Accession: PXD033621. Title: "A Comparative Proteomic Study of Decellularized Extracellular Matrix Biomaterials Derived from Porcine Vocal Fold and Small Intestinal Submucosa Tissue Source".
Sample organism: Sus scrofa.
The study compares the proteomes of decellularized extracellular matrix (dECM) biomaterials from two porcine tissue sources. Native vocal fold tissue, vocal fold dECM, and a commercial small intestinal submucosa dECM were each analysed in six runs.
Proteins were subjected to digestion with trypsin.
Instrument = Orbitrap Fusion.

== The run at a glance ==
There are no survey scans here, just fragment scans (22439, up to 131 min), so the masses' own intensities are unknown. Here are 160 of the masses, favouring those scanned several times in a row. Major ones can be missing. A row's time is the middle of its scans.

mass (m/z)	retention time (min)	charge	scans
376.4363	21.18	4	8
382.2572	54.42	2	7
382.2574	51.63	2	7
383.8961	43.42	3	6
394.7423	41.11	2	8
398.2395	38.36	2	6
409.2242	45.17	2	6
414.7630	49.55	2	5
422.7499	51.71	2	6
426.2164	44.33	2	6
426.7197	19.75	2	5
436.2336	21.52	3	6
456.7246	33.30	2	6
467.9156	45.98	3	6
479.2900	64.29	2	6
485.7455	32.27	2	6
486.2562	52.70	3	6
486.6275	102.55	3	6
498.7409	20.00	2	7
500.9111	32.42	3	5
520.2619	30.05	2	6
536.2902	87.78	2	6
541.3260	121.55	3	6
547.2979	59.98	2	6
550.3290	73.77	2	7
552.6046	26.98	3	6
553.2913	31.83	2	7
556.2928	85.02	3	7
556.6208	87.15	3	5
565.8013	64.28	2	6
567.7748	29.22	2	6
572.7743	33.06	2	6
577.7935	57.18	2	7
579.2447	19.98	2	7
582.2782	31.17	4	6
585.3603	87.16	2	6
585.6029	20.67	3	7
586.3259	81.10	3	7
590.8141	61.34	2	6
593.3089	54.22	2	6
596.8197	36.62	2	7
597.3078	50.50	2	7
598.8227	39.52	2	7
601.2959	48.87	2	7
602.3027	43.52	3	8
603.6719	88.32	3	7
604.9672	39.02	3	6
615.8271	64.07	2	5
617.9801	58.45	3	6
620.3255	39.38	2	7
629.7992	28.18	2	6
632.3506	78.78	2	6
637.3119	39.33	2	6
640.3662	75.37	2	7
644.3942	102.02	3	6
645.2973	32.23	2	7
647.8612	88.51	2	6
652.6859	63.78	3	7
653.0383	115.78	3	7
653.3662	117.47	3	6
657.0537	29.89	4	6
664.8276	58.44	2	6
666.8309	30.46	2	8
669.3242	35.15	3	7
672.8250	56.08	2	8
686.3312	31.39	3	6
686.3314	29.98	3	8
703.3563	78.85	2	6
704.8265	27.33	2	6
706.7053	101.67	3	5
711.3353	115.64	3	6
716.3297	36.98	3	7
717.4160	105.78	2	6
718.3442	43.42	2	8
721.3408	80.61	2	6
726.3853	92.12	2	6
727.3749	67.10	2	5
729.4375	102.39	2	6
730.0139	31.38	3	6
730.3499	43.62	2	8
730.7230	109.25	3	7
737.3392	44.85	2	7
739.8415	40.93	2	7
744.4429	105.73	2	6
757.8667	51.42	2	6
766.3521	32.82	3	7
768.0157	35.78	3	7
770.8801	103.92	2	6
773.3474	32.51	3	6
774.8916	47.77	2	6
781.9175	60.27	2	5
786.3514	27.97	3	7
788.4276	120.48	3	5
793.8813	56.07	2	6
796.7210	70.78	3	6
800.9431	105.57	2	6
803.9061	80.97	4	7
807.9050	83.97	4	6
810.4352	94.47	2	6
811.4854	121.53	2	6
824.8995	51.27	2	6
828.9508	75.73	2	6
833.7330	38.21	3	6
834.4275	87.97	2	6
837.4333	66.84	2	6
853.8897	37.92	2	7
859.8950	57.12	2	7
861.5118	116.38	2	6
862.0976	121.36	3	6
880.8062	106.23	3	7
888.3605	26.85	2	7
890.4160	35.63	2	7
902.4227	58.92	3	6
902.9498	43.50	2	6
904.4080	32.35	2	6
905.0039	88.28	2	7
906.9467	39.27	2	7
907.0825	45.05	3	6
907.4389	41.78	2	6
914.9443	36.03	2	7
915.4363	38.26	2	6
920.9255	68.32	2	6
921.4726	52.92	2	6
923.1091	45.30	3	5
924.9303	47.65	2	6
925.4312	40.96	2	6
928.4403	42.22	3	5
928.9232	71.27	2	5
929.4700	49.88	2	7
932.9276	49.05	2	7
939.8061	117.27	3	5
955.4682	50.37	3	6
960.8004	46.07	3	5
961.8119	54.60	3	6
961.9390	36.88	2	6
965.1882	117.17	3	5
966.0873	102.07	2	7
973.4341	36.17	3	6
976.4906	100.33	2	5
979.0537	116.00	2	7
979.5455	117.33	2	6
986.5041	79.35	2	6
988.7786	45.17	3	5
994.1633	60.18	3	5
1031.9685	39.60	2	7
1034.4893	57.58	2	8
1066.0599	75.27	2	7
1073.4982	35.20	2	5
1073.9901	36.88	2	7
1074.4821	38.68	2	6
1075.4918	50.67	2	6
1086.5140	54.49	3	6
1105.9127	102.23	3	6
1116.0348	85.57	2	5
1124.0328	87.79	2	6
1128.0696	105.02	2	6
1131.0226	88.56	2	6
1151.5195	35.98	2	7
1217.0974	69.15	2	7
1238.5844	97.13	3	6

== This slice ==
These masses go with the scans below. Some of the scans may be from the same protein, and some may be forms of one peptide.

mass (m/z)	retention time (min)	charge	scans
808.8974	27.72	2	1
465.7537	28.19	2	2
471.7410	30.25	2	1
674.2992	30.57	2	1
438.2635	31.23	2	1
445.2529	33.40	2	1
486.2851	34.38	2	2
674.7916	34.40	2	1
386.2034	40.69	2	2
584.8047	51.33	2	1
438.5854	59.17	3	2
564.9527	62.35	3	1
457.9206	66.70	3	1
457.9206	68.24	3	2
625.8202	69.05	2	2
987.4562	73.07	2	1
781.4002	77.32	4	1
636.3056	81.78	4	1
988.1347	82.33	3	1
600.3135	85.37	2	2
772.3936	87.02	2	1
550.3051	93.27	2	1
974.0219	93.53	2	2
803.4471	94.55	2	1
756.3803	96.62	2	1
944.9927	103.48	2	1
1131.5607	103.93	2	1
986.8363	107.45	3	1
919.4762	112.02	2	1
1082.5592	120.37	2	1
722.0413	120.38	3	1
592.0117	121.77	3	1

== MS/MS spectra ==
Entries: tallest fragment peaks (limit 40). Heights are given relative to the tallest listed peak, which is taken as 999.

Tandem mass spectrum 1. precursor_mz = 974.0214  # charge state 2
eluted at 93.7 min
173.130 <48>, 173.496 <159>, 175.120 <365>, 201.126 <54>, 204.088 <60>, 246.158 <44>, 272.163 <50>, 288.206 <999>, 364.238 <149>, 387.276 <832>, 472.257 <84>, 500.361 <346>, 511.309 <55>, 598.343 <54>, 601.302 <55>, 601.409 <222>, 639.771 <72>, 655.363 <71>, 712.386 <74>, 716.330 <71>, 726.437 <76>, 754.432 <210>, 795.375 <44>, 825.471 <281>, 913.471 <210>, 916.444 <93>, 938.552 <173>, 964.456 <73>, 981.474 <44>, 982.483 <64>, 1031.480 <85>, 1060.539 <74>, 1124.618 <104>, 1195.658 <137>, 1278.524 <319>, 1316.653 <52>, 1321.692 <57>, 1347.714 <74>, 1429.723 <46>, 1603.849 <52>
Ions assigned: 175.12: y1 +R, 288.21: y2 +L, 387.28: y3 +V, 500.36: y4 +I, 601.41: y5 +T, 364.24: b3 +LIH, 511.31: b4 +F, 598.34: b5 +S, 655.36: b6 +G, 754.43: b7 +V, 825.47: b8 +A, 938.55: b9 +L, 1124.62: b11 +GE, 1195.66: b12 +A, 726.44: a7
Sequence: LIHFSGVALGEAC(+47.98)TIVLR
Confidence: highly likely, 90%

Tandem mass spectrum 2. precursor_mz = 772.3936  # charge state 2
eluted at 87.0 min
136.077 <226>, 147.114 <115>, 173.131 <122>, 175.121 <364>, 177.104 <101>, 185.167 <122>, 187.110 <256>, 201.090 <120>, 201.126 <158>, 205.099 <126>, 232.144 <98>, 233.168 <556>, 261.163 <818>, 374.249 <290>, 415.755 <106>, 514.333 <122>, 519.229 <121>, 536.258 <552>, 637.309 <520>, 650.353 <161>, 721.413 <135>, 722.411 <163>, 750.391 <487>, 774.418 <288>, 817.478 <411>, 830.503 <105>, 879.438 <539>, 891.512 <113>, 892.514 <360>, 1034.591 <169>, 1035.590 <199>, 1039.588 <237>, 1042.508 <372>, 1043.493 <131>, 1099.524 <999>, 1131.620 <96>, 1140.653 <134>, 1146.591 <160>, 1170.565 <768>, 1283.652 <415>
Ions assigned: 175.12: y1 +R, 536.26: y4 +PTM(+31.99), 637.31: y5 +T, 750.39: y6 +L, 879.44: y7 +E, 1042.51: y8 +Y, 1099.52: y9 +G, 1170.57: y10 +A, 1283.65: y11 +L, 261.16: b2 +LF, 374.25: b3 +L, 519.23: y4-17, 233.17: a2, 136.08: immonium Y
Sequence: LFLAGYELTPTM(+31.99)R
Confidence: highly likely, 85%
Other contenders: none of these [less likely, 15%]

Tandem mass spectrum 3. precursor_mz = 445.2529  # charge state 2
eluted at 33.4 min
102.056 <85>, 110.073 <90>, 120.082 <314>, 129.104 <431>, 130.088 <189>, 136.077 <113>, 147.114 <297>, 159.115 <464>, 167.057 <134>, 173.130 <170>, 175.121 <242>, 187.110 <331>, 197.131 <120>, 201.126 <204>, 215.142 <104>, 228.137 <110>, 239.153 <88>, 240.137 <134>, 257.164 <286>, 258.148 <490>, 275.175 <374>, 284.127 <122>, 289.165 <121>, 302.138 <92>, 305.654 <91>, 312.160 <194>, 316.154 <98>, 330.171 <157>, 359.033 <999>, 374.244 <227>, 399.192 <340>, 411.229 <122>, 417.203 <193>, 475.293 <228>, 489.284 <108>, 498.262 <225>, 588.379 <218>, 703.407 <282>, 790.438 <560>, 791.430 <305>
Ions assigned: 147.11: y1 +K, 275.18: y2 +Q, 374.24: y3 +V, 475.29: y4 +T, 588.38: y5 +L, 703.41: y6 +D, 790.44: y7 +S, 187.11: b2 +VS, 302.14: b3 +D, 129.10: y1-18, 130.09: y1-17, 257.16: y2-18, 258.15: y2-17, 284.13: b3-18, 498.26: b5-18, 159.12: a2, 173.13: int TV-28, 197.13: int LT-18, 201.13: int TV, 215.14: int LT, 228.14: int VQ, 312.16: int DLT-18, 316.15: int SDL, 330.17: int DLT, 417.20: int SDLT
Sequence: VSDLTVQK
Confidence: almost certain, 99%

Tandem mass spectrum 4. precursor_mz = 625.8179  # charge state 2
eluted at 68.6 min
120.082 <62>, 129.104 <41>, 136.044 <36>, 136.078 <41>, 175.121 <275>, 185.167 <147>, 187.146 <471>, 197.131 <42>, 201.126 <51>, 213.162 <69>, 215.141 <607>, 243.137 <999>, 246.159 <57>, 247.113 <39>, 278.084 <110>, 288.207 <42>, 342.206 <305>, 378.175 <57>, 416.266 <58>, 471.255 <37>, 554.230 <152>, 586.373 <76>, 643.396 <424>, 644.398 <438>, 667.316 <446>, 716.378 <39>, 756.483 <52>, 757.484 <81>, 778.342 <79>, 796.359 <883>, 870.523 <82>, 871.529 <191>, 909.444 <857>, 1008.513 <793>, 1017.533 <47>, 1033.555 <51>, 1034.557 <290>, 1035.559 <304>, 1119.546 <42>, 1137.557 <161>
Ions assigned: 175.12: y1 +R, 554.23: y4 +M(+31.99)TD, 667.32: y5 +I, 796.36: y6 +E, 909.44: y7 +I, 1008.51: y8 +V, 1137.56: y9 +E, 243.14: b2 +IE, 342.21: b3 +V, 778.34: y6-18, 1119.55: y9-18, 215.14: a2, 185.17: int VI-28, 213.16: int VI, 378.18: int IM(+31.99)T
Sequence: IEVIEIM(+31.99)TDR
Confidence: highly likely, 85%
Other contenders: none of these [less likely, 15%]

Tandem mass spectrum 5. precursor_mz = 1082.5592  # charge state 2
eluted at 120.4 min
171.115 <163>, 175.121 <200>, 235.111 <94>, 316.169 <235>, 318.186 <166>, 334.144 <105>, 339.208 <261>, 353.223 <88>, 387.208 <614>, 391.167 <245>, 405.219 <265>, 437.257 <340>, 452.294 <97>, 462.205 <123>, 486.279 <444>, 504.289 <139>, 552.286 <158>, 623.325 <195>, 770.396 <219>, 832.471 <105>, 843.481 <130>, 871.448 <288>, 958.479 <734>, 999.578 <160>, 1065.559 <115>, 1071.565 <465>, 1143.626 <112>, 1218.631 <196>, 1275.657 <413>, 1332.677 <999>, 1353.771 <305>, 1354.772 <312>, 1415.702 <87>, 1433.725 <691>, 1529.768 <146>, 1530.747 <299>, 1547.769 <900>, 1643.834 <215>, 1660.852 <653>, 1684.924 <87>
Ions assigned: 175.12: y1 +R, 437.26: y3 +YV, 552.29: y4 +D, 623.33: y5 +A, 770.40: y6 +F, 871.45: y7 +T, 958.48: y8 +S, 1071.57: y9 +L, 1218.63: y10 +F, 1275.66: y11 +G, 1332.68: y12 +G, 1433.73: y13 +T, 1547.77: y14 +N, 1660.85: y15 +L, 171.12: b2 +AV, 318.19: b3 +F, 405.22: b4 +S, 504.29: b5 +V, 832.47: b8 +LNT, 1415.70: y13-18, 1529.77: y14-18, 1530.75: y14-17, 1643.83: y15-17, 387.21: b4-18, 486.28: b5-18, 235.11: int FS, 334.14: int FAD
Sequence: AVFSVLNTGGFLSTFADYVR
Confidence: almost certain, 99%

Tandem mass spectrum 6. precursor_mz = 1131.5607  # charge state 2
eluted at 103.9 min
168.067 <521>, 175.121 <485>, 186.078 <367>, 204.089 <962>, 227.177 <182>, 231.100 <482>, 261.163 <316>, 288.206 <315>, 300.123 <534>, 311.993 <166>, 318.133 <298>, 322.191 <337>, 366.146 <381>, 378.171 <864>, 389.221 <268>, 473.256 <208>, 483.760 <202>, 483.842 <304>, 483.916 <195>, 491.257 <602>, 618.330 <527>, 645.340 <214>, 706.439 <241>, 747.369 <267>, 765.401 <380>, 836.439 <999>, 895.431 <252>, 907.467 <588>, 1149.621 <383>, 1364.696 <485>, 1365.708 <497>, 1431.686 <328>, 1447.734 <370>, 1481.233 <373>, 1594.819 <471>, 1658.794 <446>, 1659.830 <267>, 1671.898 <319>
Ions assigned: 389.22: y3 +NQK, 618.33: y5 +TQ, 765.40: y6 +F, 836.44: y7 +A, 907.47: y8 +A, 1149.62: y10 +EL, 1364.70: y12 +NT, 1658.79: y14 +FM(+15.99), 231.10: b2 +TE, 378.17: b3 +F, 491.26: b4 +L, 1447.73: y13-64, 747.37: y13-18^2, 1594.82: y14-64, 1365.71: y12 13C
Sequence: TEFLIFM(+15.99)NTELAAFTQNQK
Confidence: almost certain, 99%

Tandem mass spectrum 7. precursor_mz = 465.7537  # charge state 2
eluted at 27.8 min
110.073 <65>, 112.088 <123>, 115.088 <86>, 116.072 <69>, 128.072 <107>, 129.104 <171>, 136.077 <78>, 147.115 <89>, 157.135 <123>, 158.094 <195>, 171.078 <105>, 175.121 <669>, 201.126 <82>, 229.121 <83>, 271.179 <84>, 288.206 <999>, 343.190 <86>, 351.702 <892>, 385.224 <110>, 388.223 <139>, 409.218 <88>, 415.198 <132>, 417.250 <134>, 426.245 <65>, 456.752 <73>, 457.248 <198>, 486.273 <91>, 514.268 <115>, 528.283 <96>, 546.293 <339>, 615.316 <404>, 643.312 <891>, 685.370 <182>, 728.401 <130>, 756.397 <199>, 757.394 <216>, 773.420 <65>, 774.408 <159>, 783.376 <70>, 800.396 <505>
Ions assigned: 175.12: y1 +R, 288.21: y2 +L, 417.25: y3 +E, 546.29: y4 +E, 351.70: y5^2 +R, 409.22: y6^2 +D, 229.12: b2 +LD, 385.22: b3 +R, 514.27: b4 +E, 643.31: b5 +E, 756.40: b6 +L, 158.09: y1-17, 271.18: y2-17, 528.28: y4-18, 685.37: y5-17, 343.19: y5-17^2, 800.40: y6-17, 201.13: a2, 486.27: a4, 615.32: a5, 728.40: a6, 456.75: prec-18^2, 457.25: prec-17^2, 415.20: int REE, 112.09: immonium R-17
Sequence: LDREELR
Confidence: highly likely, 90%

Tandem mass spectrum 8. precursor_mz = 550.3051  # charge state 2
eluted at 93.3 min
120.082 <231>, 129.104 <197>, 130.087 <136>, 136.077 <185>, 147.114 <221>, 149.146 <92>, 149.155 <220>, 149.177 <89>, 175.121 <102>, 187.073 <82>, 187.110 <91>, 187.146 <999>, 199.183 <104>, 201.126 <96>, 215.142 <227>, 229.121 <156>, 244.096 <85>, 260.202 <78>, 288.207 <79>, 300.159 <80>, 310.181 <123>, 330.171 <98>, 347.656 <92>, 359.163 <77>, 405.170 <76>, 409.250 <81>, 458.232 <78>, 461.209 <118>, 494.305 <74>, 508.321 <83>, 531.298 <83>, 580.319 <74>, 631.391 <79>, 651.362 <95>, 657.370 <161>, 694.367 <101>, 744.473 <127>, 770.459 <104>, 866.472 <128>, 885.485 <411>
Ions assigned: 147.11: y1 +K, 260.20: y2 +I, 494.31: y4 +SF, 657.37: y5 +Y, 770.46: y6 +I, 885.49: y7 +D, 215.14: b2 +TL, 330.17: b3 +D, 129.10: y1-18, 130.09: y1-17, 187.15: a2, 201.13: int LD-28, 229.12: int LD, 120.08: immonium F, 136.08: immonium Y
Sequence: TLDIYSFIK
Confidence: almost certain, 99%

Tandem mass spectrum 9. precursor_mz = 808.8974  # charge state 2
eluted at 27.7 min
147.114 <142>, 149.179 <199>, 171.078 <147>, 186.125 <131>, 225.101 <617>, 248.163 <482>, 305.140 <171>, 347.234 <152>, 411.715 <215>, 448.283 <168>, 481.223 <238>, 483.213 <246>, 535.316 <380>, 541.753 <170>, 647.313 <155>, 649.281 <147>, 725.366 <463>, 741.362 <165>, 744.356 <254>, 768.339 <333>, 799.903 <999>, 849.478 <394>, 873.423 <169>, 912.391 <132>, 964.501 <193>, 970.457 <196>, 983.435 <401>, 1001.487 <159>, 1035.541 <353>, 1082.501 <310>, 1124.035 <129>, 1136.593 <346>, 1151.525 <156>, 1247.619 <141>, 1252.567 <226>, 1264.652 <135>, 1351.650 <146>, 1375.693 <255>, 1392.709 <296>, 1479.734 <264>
Ions assigned: 147.11: y1 +K, 248.16: y2 +T, 347.23: y3 +V, 448.28: y4 +T, 535.32: y5 +S, 849.48: y9, 964.50: y10 +D, 1035.54: y11 +A, 1136.59: y12 +T, 1264.65: y13 +Q, 1392.71: y14 +Q, 1479.73: y15 +S, 225.10: b2 +HS, 481.22: b4 +QQ, 768.34: b7 +TAD, 912.39: b9 +GS, 983.44: b10 +A, 1082.50: b11 +V, 541.75: b11^2, 1247.62: y13-17, 1375.69: y14-17, 483.21: b10-18^2, 1151.53: b12-18, 1252.57: b13-18, 1351.65: b14-18, 799.90: prec-18^2
Sequence: HSQQTADGSAVSTVTK
Confidence: almost certain, 99%

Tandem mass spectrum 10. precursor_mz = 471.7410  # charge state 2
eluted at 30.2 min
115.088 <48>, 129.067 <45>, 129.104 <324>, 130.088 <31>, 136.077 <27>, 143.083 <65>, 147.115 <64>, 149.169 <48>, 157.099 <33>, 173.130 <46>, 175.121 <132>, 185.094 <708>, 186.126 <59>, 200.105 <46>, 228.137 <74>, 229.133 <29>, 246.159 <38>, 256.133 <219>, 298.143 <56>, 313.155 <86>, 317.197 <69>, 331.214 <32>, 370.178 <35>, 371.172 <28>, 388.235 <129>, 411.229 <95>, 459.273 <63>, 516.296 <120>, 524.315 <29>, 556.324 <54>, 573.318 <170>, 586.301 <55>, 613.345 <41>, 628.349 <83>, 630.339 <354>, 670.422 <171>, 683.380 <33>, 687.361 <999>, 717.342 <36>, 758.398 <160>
Ions assigned: 175.12: y1 +R, 246.16: y2 +A, 317.20: y3 +A, 388.24: y4 +A, 459.27: y5 +A, 516.30: y6 +G, 573.32: y7 +G, 630.34: y8 +G, 687.36: y9 +G, 758.40: y10 +A, 185.09: b2 +(+42.01)-AA, 256.13: b3 +A, 313.16: b4 +G, 370.18: b5 +G, 229.13: y2-17, 157.10: a2, 228.14: a3, 115.09: int AA-28, 129.07: int AG, 143.08: int AA, 200.11: int AAG
Sequence: (+42.01)-AAAGGGGAAAAR
Confidence: almost certain, 99%

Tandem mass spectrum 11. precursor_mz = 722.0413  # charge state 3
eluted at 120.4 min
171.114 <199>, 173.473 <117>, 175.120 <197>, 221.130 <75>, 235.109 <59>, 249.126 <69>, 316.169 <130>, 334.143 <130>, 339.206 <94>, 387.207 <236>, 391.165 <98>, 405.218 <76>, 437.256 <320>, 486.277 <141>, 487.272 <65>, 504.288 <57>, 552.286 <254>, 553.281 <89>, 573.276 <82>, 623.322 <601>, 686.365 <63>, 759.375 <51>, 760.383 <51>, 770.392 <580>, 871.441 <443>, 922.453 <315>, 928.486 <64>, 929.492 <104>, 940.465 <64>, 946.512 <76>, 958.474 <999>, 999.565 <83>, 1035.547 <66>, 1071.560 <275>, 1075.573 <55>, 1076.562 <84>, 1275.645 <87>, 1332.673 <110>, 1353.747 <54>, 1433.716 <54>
Same neutral mass as scan 5, in a different charge state and at about the same time. Shared peaks include that scan's y5, y6, y7, y8, y9, y11, y12 and y13.
Ions assigned: 175.12: y1 +R, 437.26: y3 +YV, 552.29: y4 +D, 623.32: y5 +A, 770.39: y6 +F, 871.44: y7 +T, 958.47: y8 +S, 1071.56: y9 +L, 1275.65: y11 +GF, 1332.67: y12 +G, 1433.72: y13 +T, 171.11: b2 +AV, 405.22: b4 +FS, 504.29: b5 +V, 946.51: b10, 940.47: y8-18, 387.21: b4-18, 486.28: b5-18, 1075.57: b11-18, 1076.56: b11-17, 221.13: int TF-28, 235.11: int FS, 249.13: int TF, 334.14: int FAD
Sequence: AVFSVLNTGGFLSTFADYVR
Confidence: almost certain, 99%

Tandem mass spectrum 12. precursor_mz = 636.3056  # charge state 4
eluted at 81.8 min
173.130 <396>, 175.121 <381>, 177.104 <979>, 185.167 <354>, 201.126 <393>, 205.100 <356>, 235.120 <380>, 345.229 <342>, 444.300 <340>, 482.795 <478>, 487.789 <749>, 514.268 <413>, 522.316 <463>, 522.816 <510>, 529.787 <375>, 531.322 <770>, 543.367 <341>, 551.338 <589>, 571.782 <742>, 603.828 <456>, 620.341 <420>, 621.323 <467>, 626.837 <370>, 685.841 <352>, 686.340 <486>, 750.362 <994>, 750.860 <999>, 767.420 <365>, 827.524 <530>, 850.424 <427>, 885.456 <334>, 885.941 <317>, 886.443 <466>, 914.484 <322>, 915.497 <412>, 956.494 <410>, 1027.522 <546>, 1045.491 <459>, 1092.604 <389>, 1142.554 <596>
Ions assigned: 885.46: y7, 956.49: y8 +A, 1027.52: y9 +A, 514.27: y9^2, 1142.55: y10 +D, 571.78: y10^2, 621.32: y11^2 +V, 685.84: y12^2 +E, 750.36: y13^2 +E, 850.42: y15^2 +TV, 885.94: y16^2 +A, 205.10: b2 +GF, 177.10: a2, 686.34: y12^2 13C, 750.86: y13^2 13C, 886.44: y16^2 13C
Sequence: GFGFVTYATVEEVDAAM(+31.99)NARPHK
Confidence: less likely, 30%
Other contenders: none of these [more likely than not, 70%]

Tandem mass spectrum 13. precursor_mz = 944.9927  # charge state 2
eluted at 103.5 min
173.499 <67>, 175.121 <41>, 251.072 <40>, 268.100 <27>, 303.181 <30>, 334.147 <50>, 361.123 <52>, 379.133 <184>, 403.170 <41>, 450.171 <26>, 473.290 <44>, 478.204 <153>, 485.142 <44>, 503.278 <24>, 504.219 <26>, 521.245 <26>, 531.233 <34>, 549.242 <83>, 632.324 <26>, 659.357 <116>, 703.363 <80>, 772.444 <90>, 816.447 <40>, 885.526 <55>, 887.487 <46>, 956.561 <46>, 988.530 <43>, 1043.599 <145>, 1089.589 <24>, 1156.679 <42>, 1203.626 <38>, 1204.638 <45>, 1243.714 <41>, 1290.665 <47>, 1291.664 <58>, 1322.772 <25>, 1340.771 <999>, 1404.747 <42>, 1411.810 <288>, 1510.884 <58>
Ions assigned: 175.12: y1 +R, 303.18: y3 +GA, 473.29: y5 +AV, 659.36: y7 +GE, 772.44: y8 +I, 885.53: y9 +L, 956.56: y10 +A, 1043.60: y11 +S, 1156.68: y12 +L, 1243.71: y13 +S, 1340.77: y14 +P, 1411.81: y15 +A, 1510.88: y16 +V, 251.07: b2 +M(+31.99)S, 379.13: b3 +Q, 478.20: b4 +V, 549.24: b5 +A, 1322.77: y14-18, 361.12: b3-18, 531.23: b5-18, 521.25: a5
Sequence: M(+31.99)SQVAPSLSALIGEAVGAR
Confidence: highly likely, 90%

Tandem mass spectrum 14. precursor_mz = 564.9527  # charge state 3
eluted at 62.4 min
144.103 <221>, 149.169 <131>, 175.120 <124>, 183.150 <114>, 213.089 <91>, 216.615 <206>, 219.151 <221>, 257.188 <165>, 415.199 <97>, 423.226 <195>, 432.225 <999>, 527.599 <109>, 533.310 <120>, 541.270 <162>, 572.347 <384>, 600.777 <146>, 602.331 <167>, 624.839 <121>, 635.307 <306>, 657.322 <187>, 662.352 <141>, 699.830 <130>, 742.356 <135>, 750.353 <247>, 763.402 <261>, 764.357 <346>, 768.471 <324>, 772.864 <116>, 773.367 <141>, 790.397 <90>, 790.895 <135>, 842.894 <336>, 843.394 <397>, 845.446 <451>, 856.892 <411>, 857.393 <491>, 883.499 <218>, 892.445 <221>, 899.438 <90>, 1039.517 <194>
Ions assigned: 533.31: y4, 662.35: y5 +E, 763.40: y6 +T, 892.45: y7 +E, 1039.52: y8 +F, 790.40: y13^2, 541.27: b5, 183.15: a2, 790.90: y13^2 13C
Sequence: LPDTNLFETEETRK
Confidence: highly likely, 90%

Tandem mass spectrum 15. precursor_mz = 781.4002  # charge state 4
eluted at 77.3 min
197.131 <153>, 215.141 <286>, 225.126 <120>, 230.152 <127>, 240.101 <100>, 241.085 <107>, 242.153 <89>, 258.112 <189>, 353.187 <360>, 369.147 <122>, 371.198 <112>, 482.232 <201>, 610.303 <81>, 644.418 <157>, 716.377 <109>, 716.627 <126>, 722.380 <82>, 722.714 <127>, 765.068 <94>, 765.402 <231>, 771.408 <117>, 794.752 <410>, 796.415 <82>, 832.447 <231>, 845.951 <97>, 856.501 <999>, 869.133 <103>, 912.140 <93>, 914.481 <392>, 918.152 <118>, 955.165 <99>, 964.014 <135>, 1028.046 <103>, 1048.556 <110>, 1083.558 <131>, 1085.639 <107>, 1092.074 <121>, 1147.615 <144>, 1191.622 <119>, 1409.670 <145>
Ions assigned: 644.42: y6, 856.50: y8 +PD, 1085.64: y10 +TK, 796.42: y14^2, 845.95: y15^2 +V, 914.48: y16^2 +H, 964.01: y17^2 +V, 1028.05: y18^2 +Q, 1092.07: y19^2 +Q, 1191.62: y21^2 +AQ, 794.75: y21^3, 832.45: y22^3 +L, 918.15: y24^3 +EQ, 371.20: b3 +ELQ, 1083.56: y19-17^2, 225.13: b2-18, 353.19: b3-18, 482.23: b4-18, 215.14: a2, 230.15: int TK, 240.10: int QE-18, 242.15: int LQ, 258.11: int QE
Sequence: ELQEQLAQQQVHVEM(+31.99)DVTKPDLTAALR
Confidence: less likely, 35%
Other contenders: none of these [more likely than not, 65%]

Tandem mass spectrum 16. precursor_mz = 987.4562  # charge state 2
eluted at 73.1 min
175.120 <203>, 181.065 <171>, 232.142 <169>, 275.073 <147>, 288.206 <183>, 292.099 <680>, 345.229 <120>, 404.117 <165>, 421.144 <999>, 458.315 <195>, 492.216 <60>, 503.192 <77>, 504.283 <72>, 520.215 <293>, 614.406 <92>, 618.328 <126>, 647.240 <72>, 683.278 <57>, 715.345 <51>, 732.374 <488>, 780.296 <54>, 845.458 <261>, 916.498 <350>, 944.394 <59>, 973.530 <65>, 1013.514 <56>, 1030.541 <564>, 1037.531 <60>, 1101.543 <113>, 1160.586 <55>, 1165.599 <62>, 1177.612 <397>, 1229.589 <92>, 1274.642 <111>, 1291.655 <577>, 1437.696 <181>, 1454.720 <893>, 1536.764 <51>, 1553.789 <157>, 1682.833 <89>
Ions assigned: 175.12: y1 +R, 288.21: y2 +I, 504.28: y4 +SE, 618.33: y5 +N, 732.37: y6 +N, 845.46: y7 +I, 916.50: y8 +A, 1030.54: y9 +N, 1177.61: y10 +F, 1291.66: y11 +N, 1454.72: y12 +Y, 1553.79: y13 +V, 1682.83: y14 +E, 292.10: b2 +M(+31.99)Q, 421.14: b3 +E, 520.22: b4 +V, 683.28: b5 +Y, 944.39: b7 +NF, 715.35: y6-17, 1013.51: y9-17, 1160.59: y10-17, 1437.70: y12-17, 1536.76: y13-17, 275.07: b2-17, 404.12: b3-17, 503.19: b4-17, 780.30: b6-17, 492.22: a4
Sequence: M(+31.99)QEVYNFNAINNSEIR
Confidence: highly likely, 85%
Other contenders: none of these [less likely, 15%]

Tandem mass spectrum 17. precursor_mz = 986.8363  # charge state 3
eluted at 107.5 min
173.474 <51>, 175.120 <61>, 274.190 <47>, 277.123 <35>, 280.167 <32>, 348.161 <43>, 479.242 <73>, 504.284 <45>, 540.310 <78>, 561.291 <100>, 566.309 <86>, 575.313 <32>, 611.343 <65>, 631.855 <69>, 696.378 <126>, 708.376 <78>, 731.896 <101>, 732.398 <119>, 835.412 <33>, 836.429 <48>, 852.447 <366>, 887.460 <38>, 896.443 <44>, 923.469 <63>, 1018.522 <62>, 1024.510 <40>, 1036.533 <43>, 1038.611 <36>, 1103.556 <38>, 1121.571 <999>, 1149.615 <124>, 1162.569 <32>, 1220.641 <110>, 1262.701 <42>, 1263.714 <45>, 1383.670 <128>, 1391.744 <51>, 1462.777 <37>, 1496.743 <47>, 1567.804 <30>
Ions assigned: 175.12: y1 +R, 274.19: y2 +V, 504.28: y4 +TE, 708.38: y6 +GF, 836.43: y7 +Q, 923.47: y8 +S, 1024.51: y9 +T, 1121.57: y10 +P, 561.29: y10^2, 1220.64: y11 +V, 1383.67: y12 +M(+31.99), 1496.74: y13 +L, 1567.80: y14 +A, 479.24: b4, 852.45: b7 +PYI, 1036.53: b9 +PS, 1149.62: b10 +I, 575.31: b10^2, 1262.70: b11 +L, 631.86: b11^2, 1391.74: b12 +E, 696.38: b12^2, 1462.78: b13 +A, 731.90: b13^2, 1103.56: y10-18, 835.41: b7-17, 566.31: b10-18^2, 277.12: int LM(+31.99), 348.16: int ALM(+31.99), 540.31: int PSILE, 611.34: int PSILEA, 732.40: b13^2 13C, 1263.71: b11 13C
Sequence: NHVQPYIPSILEALM(+31.99)VPTSQGFTEVR
Confidence: highly likely, 90%

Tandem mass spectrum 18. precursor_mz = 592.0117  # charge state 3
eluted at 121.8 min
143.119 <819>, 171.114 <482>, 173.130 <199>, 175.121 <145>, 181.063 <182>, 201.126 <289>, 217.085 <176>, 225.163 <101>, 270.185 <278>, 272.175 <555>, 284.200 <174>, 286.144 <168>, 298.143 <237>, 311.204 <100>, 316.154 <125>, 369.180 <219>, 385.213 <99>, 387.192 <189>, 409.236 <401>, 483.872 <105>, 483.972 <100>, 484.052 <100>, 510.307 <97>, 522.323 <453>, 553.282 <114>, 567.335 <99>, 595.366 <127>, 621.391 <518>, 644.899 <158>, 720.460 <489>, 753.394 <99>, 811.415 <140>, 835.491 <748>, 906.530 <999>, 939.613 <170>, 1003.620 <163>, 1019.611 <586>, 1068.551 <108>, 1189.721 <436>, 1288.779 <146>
Ions assigned: 175.12: y1 +R, 272.18: y2 +P, 409.24: y3 +H, 522.32: y4 +L, 621.39: y5 +V, 720.46: y6 +V, 835.49: y7 +D, 906.53: y8 +A, 1019.61: y9 +L, 510.31: y9^2, 1189.72: y11 +GL, 595.37: y11^2, 1288.78: y12 +V, 644.90: y12^2, 171.11: b2 +GL, 286.14: b3 +D, 387.19: b4 +T, 369.18: b4-18, 143.12: a2, 173.13: int TV-28, 201.13: int TV, 217.09: int DT, 270.19: int VGL, 284.20: int GLL, 298.14: int DTV-18, 316.15: int DTV, 385.21: int ADVV
Sequence: GLDTVVGLLADVVLHPR
Confidence: almost certain, 99%

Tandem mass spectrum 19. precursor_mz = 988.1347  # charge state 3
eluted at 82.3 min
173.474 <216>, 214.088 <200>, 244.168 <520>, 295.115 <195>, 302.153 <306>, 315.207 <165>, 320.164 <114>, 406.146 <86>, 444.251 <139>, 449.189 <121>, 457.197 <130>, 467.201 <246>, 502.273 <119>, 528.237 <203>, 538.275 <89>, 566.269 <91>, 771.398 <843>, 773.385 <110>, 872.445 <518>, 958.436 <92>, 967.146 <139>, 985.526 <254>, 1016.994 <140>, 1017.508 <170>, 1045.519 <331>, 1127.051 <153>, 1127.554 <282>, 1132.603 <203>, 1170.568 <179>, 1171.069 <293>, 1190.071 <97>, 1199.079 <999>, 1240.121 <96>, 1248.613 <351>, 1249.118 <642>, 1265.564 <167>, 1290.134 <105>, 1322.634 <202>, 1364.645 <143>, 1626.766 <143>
Ions assigned: 244.17: y2 +PK, 315.21: y3 +A, 444.25: y4 +E, 771.40: y7 +PTE, 872.45: y8 +T, 985.53: y9 +L, 1132.60: y10 +F, 1045.52: y18^2, 1127.05: y19^2 +Y, 1170.57: y20^2 +S, 1199.08: y21^2 +G, 1248.61: y22^2 +V, 320.16: b3 +ATF, 467.20: b4 +M(+15.99), 566.27: b5 +V, 1190.07: y21-18^2, 302.15: b3-18, 449.19: b4-18, 502.27: b5-64, 538.28: a5, 295.12: int FM(+15.99), 457.20: int PTEE, 528.24: int PTEEA, 1127.55: y19^2 13C, 1171.07: y20^2 13C, 1249.12: y22^2 13C
Sequence: ATFM(+15.99)VGSYGPRPEEYEFLTPTEEAPK
Confidence: almost certain, 99%

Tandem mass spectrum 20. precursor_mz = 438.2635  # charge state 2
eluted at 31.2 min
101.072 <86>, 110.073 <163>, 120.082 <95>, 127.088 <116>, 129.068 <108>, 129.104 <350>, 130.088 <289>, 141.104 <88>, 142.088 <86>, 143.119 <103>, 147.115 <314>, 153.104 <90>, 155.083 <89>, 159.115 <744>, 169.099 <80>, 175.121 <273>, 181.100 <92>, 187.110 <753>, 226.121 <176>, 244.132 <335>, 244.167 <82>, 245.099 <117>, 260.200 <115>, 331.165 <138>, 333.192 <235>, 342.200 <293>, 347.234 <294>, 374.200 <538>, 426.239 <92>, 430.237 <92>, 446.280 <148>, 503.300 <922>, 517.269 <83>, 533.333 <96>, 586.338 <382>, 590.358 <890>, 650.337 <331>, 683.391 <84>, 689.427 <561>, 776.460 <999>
Ions assigned: 147.12: y1 +K, 260.20: y2 +L, 347.23: y3 +S, 533.33: y4 +K(+58.01), 590.36: y5 +G, 689.43: y6 +V, 776.46: y7 +S, 187.11: b2 +VS, 129.10: y1-18, 130.09: y1-17, 169.10: b2-18, 159.12: a2, 244.13: int GK(+58.01), 331.17: int GK(+58.01)S, 430.24: int SVGK(+58.01)
Sequence: VSVGK(+58.01)SLK
Confidence: more likely than not, 70%
Other contenders: none of these [less likely, 30%]

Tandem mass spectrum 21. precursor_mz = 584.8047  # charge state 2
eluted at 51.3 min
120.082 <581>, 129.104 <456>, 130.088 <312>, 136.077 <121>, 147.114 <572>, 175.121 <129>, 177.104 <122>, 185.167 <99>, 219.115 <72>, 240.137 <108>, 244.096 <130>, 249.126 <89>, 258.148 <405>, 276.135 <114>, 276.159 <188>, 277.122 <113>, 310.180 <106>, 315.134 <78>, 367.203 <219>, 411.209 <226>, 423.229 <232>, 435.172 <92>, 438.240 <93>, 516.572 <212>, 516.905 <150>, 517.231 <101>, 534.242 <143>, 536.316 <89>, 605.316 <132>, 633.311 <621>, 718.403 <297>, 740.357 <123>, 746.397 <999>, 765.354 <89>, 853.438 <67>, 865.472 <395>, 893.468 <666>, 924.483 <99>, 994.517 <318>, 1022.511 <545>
Ions assigned: 147.11: y1 +K, 276.16: y2 +E, 423.23: y3 +F, 536.32: y4 +L, 435.17: b3 +M(+31.99)RD, 534.24: b4 +V, 633.31: b5 +V, 746.40: b6 +L, 893.47: b7 +F, 1022.51: b8 +E, 129.10: y1-18, 130.09: y1-17, 258.15: y2-18, 605.32: a5, 718.40: a6, 865.47: a7, 994.52: a8, 249.13: int FE-28, 277.12: int FE, 120.08: immonium F
Sequence: M(+31.99)RDVVLFEK
Confidence: highly likely, 85%
Other contenders: none of these [less likely, 15%]

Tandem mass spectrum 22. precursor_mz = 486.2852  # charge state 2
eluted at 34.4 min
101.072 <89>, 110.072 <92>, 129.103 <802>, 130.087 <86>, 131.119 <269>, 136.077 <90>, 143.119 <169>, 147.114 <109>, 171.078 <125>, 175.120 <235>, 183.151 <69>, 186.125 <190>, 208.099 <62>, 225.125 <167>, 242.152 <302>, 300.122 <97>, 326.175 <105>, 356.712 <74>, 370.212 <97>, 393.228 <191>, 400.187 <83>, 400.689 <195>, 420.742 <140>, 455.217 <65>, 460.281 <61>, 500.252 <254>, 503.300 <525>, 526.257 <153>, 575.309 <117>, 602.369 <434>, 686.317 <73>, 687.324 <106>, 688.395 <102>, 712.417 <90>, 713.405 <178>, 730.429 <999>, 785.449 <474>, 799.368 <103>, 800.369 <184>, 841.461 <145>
Ions assigned: 175.12: y1 +R, 503.30: y5, 602.37: y6 +V, 730.43: y7 +Q, 242.15: b2 +LQ, 370.21: b3 +Q, 712.42: y7-18, 713.41: y7-17, 356.71: y7-18^2, 841.46: y8-17, 420.74: y8-18^2, 225.13: b2-17, 101.07: immonium Q
Sequence: LQQVGTVAR
Confidence: almost certain, 99%

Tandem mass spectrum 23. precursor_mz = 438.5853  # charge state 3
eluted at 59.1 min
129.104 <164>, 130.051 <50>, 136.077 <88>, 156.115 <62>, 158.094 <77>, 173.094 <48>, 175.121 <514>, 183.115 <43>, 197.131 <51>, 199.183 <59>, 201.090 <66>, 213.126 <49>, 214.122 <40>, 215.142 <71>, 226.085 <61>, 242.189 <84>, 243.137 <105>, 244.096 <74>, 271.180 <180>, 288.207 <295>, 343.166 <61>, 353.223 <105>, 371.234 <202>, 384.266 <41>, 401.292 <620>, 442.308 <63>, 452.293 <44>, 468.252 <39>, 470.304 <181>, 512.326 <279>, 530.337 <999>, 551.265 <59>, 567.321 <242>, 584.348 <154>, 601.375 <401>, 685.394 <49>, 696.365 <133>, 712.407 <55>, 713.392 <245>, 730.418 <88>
Ions assigned: 175.12: y1 +R, 288.21: y2 +L, 401.29: y3 +L, 530.34: y4 +E, 601.38: y5 +A, 730.42: y6 +E, 242.19: b2 +KL, 371.23: b3 +E, 470.30: b4 +V, 584.35: b5 +N, 713.39: b6 +E, 158.09: y1-17, 271.18: y2-17, 384.27: y3-17, 512.33: y4-18, 712.41: y6-18, 353.22: b3-18, 452.29: b4-18, 567.32: b5-17, 696.37: b6-17, 442.31: a4, 685.39: a6, 173.09: int EA-28, 201.09: int EA, 214.12: int VN, 215.14: int LE-28, 226.09: int NE-18, 243.14: int LE, 244.10: int NE, 343.17: int EVN
Sequence: KLEVNEAELLR
Confidence: almost certain, 99%

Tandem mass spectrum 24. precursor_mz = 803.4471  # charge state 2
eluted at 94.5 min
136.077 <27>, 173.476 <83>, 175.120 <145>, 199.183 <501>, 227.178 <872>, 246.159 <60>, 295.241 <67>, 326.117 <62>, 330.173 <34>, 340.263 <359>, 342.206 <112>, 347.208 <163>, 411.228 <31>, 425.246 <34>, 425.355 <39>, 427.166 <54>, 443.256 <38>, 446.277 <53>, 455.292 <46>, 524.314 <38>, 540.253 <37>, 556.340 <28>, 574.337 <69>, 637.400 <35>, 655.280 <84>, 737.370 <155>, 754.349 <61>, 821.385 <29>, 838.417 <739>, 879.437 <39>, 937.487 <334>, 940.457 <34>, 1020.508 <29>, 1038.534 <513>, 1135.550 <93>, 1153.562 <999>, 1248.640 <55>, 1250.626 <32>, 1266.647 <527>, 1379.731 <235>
Ions assigned: 175.12: y1 +R, 246.16: y2 +A, 347.21: y3 +T, 446.28: y4 +V, 574.34: y5 +Q, 737.37: y6 +M(+31.99), 838.42: y7 +T, 937.49: y8 +V, 1038.53: y9 +T, 1153.56: y10 +D, 1266.65: y11 +L, 1379.73: y12 +L, 227.18: b2 +LL, 340.26: b3 +L, 821.39: y7-17, 1135.55: y10-18, 1248.64: y11-18, 199.18: a2, 342.21: int LLD, 443.26: int LLDT, 455.29: int LLLD
Sequence: LLLLDTVTM(+31.99)QVTAR
Confidence: highly likely, 90%

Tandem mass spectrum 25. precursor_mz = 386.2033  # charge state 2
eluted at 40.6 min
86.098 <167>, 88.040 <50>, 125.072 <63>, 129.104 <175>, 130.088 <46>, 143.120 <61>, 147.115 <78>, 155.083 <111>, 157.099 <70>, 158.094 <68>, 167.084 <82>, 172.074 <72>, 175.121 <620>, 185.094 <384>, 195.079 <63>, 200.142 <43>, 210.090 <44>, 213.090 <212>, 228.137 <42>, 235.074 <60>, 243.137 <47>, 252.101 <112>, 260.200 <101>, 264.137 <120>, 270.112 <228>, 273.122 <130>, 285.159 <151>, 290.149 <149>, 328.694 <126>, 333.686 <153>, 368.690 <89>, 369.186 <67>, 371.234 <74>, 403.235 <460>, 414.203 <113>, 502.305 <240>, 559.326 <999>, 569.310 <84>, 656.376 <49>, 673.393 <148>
Ions assigned: 175.12: y1 +R, 290.15: y2 +D, 403.24: y3 +L, 502.31: y4 +V, 559.33: y5 +G, 656.38: y6 +P, 328.69: y6^2, 213.09: b2 +DP, 270.11: b3 +G, 158.09: y1-17, 273.12: y2-17, 195.08: b2-18, 252.10: b3-18, 88.04: a1, 185.09: a2, 129.10: int GV-28, 155.08: int PG, 157.10: int GV, 86.10: immonium L/I
Sequence: DPGVLDR
Confidence: almost certain, 99%

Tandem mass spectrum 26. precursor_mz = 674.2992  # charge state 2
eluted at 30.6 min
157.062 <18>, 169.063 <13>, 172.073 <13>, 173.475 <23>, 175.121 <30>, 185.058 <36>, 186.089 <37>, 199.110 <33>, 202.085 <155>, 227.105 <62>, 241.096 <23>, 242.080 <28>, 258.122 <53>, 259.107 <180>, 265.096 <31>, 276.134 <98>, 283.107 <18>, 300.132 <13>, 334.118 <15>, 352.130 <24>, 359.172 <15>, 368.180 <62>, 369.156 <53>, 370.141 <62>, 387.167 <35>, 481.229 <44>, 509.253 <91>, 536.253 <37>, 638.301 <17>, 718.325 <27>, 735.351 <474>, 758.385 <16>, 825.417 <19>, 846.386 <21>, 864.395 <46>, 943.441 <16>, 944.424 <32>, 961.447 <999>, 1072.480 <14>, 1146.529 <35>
Ions assigned: 175.12: y1 +R, 509.25: y4 +GNY, 638.30: y5 +E, 735.35: y6 +P, 368.18: y6^2, 864.40: y7 +E, 961.45: y8 +P, 481.23: y8^2, 1146.53: y10 +GQ, 202.09: b2 +SN, 259.11: b3 +G, 387.17: b4 +Q, 718.33: y6-17, 359.17: y6-18^2, 846.39: y7-18, 943.44: y8-18, 944.42: y8-17, 1072.48: y9-17, 536.25: y9-18^2, 185.06: b2-17, 241.10: b3-18, 242.08: b3-17, 369.16: b4-18, 370.14: b4-17, 172.07: int NG, 186.09: int GQ, 199.11: int PE-28, 227.11: int PE, 300.13: int NGQ
Sequence: SNGQPEPEGNYR
Confidence: almost certain, 99%

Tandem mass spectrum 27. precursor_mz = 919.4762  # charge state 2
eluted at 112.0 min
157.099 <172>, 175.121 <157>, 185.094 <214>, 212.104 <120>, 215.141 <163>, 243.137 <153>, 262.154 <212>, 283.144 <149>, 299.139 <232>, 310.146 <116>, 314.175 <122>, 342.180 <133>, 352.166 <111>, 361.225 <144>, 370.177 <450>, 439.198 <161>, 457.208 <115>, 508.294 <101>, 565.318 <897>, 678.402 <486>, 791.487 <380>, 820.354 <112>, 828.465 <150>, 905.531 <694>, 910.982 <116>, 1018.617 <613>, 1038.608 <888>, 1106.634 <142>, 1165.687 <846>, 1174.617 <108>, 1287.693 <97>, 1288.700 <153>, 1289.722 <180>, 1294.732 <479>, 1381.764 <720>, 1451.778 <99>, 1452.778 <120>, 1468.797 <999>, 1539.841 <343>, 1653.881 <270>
Ions assigned: 175.12: y1 +R, 262.15: y2 +S, 361.23: y3 +V, 508.29: y4 +F, 565.32: y5 +G, 678.40: y6 +I, 791.49: y7 +L, 905.53: y8 +N, 1018.62: y9 +L, 1165.69: y10 +F, 1294.73: y11 +E, 1381.76: y12 +S, 1468.80: y13 +S, 1539.84: y14 +A, 1653.88: y15 +N, 185.09: b2 +SP, 299.14: b3 +N, 370.18: b4 +A, 457.21: b5 +S, 820.35: b8 +SEF, 1451.78: y13-17, 352.17: b4-18, 439.20: b5-18, 157.10: a2, 342.18: a4, 212.10: int PN, 283.14: int PNA, 1452.78: y13-17 13C
Sequence: SPNASSEFLNLIGFVSR
Confidence: almost certain, 99%

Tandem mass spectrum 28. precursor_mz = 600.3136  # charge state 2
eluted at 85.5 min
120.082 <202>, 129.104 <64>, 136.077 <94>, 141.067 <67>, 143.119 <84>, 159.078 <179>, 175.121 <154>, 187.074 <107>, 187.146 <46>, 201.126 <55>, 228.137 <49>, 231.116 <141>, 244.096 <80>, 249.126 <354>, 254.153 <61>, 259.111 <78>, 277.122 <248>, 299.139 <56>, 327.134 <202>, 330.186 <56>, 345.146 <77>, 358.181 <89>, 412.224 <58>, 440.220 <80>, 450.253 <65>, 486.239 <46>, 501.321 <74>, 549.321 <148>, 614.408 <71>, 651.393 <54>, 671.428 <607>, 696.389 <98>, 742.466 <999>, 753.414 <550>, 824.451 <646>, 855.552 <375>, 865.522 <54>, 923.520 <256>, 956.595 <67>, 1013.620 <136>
Ions assigned: 175.12: y1 +R, 450.25: y3 +QF, 549.32: y4 +V, 696.39: y5 +F, 753.41: y6 +G, 824.45: y7 +A, 923.52: y8 +V, 277.12: b2 +EF, 259.11: b2-18, 358.18: b3-18, 486.24: b5-18, 249.13: a2, 228.14: int VQ, 120.08: immonium F
Sequence: EFVAGFVQFR
Confidence: almost certain, 99%

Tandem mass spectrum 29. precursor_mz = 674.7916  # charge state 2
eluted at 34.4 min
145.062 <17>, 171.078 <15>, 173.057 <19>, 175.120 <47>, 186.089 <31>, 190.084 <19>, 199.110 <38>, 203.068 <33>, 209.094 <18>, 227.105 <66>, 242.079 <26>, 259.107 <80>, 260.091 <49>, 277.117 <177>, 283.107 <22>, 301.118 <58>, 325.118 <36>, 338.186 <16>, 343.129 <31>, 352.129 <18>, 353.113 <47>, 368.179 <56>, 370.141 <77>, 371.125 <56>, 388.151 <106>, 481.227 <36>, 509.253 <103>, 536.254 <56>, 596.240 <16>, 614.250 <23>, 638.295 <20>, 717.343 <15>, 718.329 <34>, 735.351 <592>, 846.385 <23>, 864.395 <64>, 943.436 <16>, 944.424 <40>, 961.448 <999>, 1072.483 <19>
Compared with scan 26, the neutral mass is about 0.98 Da heavier. Recurring here: that scan's y1, y4, y5, y6, y6^2, y7, y8 and y8^2. Moved by the same mass: that scan's b2 to 203.07, b3 to 260.09, b4 to 388.15.
Ions assigned: 175.12: y1 +R, 338.19: y2 +Y, 509.25: y4 +GN, 638.30: y5 +E, 735.35: y6 +P, 368.18: y6^2, 864.40: y7 +E, 961.45: y8 +P, 481.23: y8^2, 203.07: b2 +SN(+0.98), 260.09: b3 +G, 388.15: b4 +Q, 614.25: b6 +PE, 717.34: y6-18, 718.33: y6-17, 846.39: y7-18, 943.44: y8-18, 944.42: y8-17, 1072.48: y9-17, 536.25: y9-18^2, 242.08: b3-18, 370.14: b4-18, 371.13: b4-17, 596.24: b6-18, 145.06: int N(+0.98)G-28, 173.06: int N(+0.98)G, 186.09: int GQ, 199.11: int PE-28, 209.09: int PE-18, 227.11: int PE, 301.12: int N(+0.98)GQ
Sequence: SN(+0.98)GQPEPEGNYR
Confidence: almost certain, 99%

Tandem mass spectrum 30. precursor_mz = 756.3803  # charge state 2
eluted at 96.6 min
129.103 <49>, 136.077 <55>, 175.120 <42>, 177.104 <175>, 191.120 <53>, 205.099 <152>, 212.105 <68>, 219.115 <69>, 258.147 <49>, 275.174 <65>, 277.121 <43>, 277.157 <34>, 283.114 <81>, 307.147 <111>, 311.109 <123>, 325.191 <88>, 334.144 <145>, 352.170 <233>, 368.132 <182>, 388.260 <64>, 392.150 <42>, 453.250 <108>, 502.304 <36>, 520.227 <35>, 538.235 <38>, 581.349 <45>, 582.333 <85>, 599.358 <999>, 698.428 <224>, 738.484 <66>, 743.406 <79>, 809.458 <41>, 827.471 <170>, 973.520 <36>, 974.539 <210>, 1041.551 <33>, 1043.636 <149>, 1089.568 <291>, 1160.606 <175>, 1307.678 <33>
Ions assigned: 275.17: y2 +QK, 388.26: y3 +L, 502.30: y4 +N, 599.36: y5 +P, 698.43: y6 +V, 827.47: y7 +E, 974.54: y8 +F, 1089.57: y9 +D, 1160.61: y10 +A, 1307.68: y11 +F, 205.10: b2 +GF, 352.17: b3 +F, 538.24: b5 +AD, 129.10: y1-18, 258.15: y2-17, 582.33: y5-17, 809.46: y7-18, 520.23: b5-18, 177.10: a2, 191.12: int FA-28, 212.11: int PN, 219.12: int FA, 277.12: int FE, 325.19: int PNL, 334.14: int FAD, 392.15: int DFE, 453.25: int PNLQ
Sequence: GFFADFEVPNLQK
Confidence: almost certain, 99%

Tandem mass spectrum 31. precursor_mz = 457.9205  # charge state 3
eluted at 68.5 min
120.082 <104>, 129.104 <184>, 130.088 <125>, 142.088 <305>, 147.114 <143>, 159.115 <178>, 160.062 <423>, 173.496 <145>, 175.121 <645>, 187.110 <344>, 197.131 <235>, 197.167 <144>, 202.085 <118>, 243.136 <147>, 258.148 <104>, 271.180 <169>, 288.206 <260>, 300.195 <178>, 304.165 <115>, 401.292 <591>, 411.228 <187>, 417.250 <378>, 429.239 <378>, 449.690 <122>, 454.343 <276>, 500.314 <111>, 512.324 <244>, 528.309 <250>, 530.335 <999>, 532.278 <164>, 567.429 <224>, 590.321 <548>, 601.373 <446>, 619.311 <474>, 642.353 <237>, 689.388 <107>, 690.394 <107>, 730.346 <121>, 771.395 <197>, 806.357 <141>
Compared with scan 23, this peptide measures about 58.01 Da heavier. The peaks in common include that scan's y1, y2, y3, y4 and y5. Shifted by that mass: that scan's b2 to 300.20, b3 to 429.24, b4 to 528.31, b5 to 642.35, b6 to 771.40.
Ions assigned: 175.12: y1 +R, 288.21: y2 +L, 401.29: y3 +L, 530.34: y4 +E, 601.37: y5 +A, 300.20: b2 +K(+58.01)L, 429.24: b3 +E, 528.31: b4 +V, 642.35: b5 +N, 771.40: b6 +E, 271.18: y2-17, 512.32: y4-18, 142.09: b2-17^2, 411.23: b3-18, 590.32: b10-18^2, 159.12: a1, 500.31: a4, 243.14: int LE
Sequence: K(+58.01)LEVNEAELLR
Confidence: more likely than not, 75%
Other contenders: none of these [less likely, 25%]

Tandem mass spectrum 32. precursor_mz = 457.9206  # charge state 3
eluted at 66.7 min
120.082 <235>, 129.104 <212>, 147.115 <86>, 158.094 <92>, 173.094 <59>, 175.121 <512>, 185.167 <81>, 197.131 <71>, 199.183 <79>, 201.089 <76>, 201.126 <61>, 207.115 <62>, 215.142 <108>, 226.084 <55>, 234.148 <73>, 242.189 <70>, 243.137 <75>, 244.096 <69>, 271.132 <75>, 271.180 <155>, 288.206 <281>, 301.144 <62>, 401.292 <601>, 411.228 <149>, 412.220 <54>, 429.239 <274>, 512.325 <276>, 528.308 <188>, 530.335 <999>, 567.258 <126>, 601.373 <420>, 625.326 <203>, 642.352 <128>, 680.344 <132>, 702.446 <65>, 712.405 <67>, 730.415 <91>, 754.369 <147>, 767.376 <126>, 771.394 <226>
Ions assigned: -
Sequence: no peptide assigned

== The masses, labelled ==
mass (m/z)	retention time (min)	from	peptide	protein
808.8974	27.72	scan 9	HSQQTADGSAVSTVTK	Smoothelin (A0A8D0QDF3)
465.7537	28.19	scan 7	LDREELR	COL6A3
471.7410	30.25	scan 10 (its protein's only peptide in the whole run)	(+42.01)-AAAGGGGAAAAR	TMEM19 (rests on one peptide)
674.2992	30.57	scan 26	SNGQPEPEGNYR	IGHG
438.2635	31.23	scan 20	VSVGK(+58.01)SLK (uncertain)	Caveolae associated protein 1 (A0A8D1CV09), if the peptide is right
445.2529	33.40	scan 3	VSDLTVQK	Aspartate--tRNA ligase, cytoplasmic (F1S0D9)
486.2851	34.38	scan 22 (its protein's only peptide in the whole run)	LQQVGTVAR	Mitochondrial amidoxime reducing component 2 (A0A480MK06) (rests on one peptide)
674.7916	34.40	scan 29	SN(+0.98)GQPEPEGNYR	IGHG
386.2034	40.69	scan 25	DPGVLDR	S100A11
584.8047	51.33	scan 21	M(+31.99)RDVVLFEK	PLG
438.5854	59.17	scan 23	KLEVNEAELLR	Caveolae associated protein 1 (A0A8D1CV09)
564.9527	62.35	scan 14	LPDTNLFETEETRK	KARS1
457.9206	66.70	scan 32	no label	-
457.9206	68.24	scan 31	K(+58.01)LEVNEAELLR (uncertain)	Caveolae associated protein 1 (A0A8D1CV09), if the peptide is right
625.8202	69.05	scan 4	IEVIEIM(+31.99)TDR	HNRNPA1
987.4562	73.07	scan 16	M(+31.99)QEVYNFNAINNSEIR	LTA4H
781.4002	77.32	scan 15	ELQEQLAQQQVHVEM(+31.99)DVTKPDLTAALR (only a guess)	Glial fibrillary acidic protein (A0A8D0NNR1), if the peptide is right
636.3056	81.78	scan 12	GFGFVTYATVEEVDAAM(+31.99)NARPHK (only a guess)	HNRNPA1, if the peptide is right
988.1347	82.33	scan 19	ATFM(+15.99)VGSYGPRPEEYEFLTPTEEAPK	Rho GDP-dissociation inhibitor 2 (A0A8D1SBT4)
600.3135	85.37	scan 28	EFVAGFVQFR	Omentin (B2ZFL4)
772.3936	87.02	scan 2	LFLAGYELTPTM(+31.99)R	VPS26B
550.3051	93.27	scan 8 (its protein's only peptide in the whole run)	TLDIYSFIK	Translation initiation factor eIF2B subunit gamma (A0A8D1Z8W7) (rests on one peptide)
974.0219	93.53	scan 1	LIHFSGVALGEAC(+47.98)TIVLR	CCT2
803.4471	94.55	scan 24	LLLLDTVTM(+31.99)QVTAR	Coatomer subunit gamma (A0A8D0RMQ5)
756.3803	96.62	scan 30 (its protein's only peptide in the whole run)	GFFADFEVPNLQK	ADP-ribosyl cyclase/cyclic ADP-ribose hydrolase (A0A8D0U5Z8) (rests on one peptide)
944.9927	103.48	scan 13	M(+31.99)SQVAPSLSALIGEAVGAR	NOP56
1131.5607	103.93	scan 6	TEFLIFM(+15.99)NTELAAFTQNQK	S100A11
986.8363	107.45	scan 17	NHVQPYIPSILEALM(+31.99)VPTSQGFTEVR	Protein Niban 2 (A0A480IMC0)
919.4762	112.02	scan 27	SPNASSEFLNLIGFVSR	BLVRA
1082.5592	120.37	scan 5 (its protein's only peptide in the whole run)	AVFSVLNTGGFLSTFADYVR	MRGPRF (rests on one peptide)
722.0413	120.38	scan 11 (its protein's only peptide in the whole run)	AVFSVLNTGGFLSTFADYVR	MRGPRF (rests on one peptide)
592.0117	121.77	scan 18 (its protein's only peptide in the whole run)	GLDTVVGLLADVVLHPR	PMPCA (rests on one peptide)

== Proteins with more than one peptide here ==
- Scans 6 and 25: 2 peptides of Protein S100-A11 (S100A11, P31950). These scans cover residues 35-60 of its 99 residues.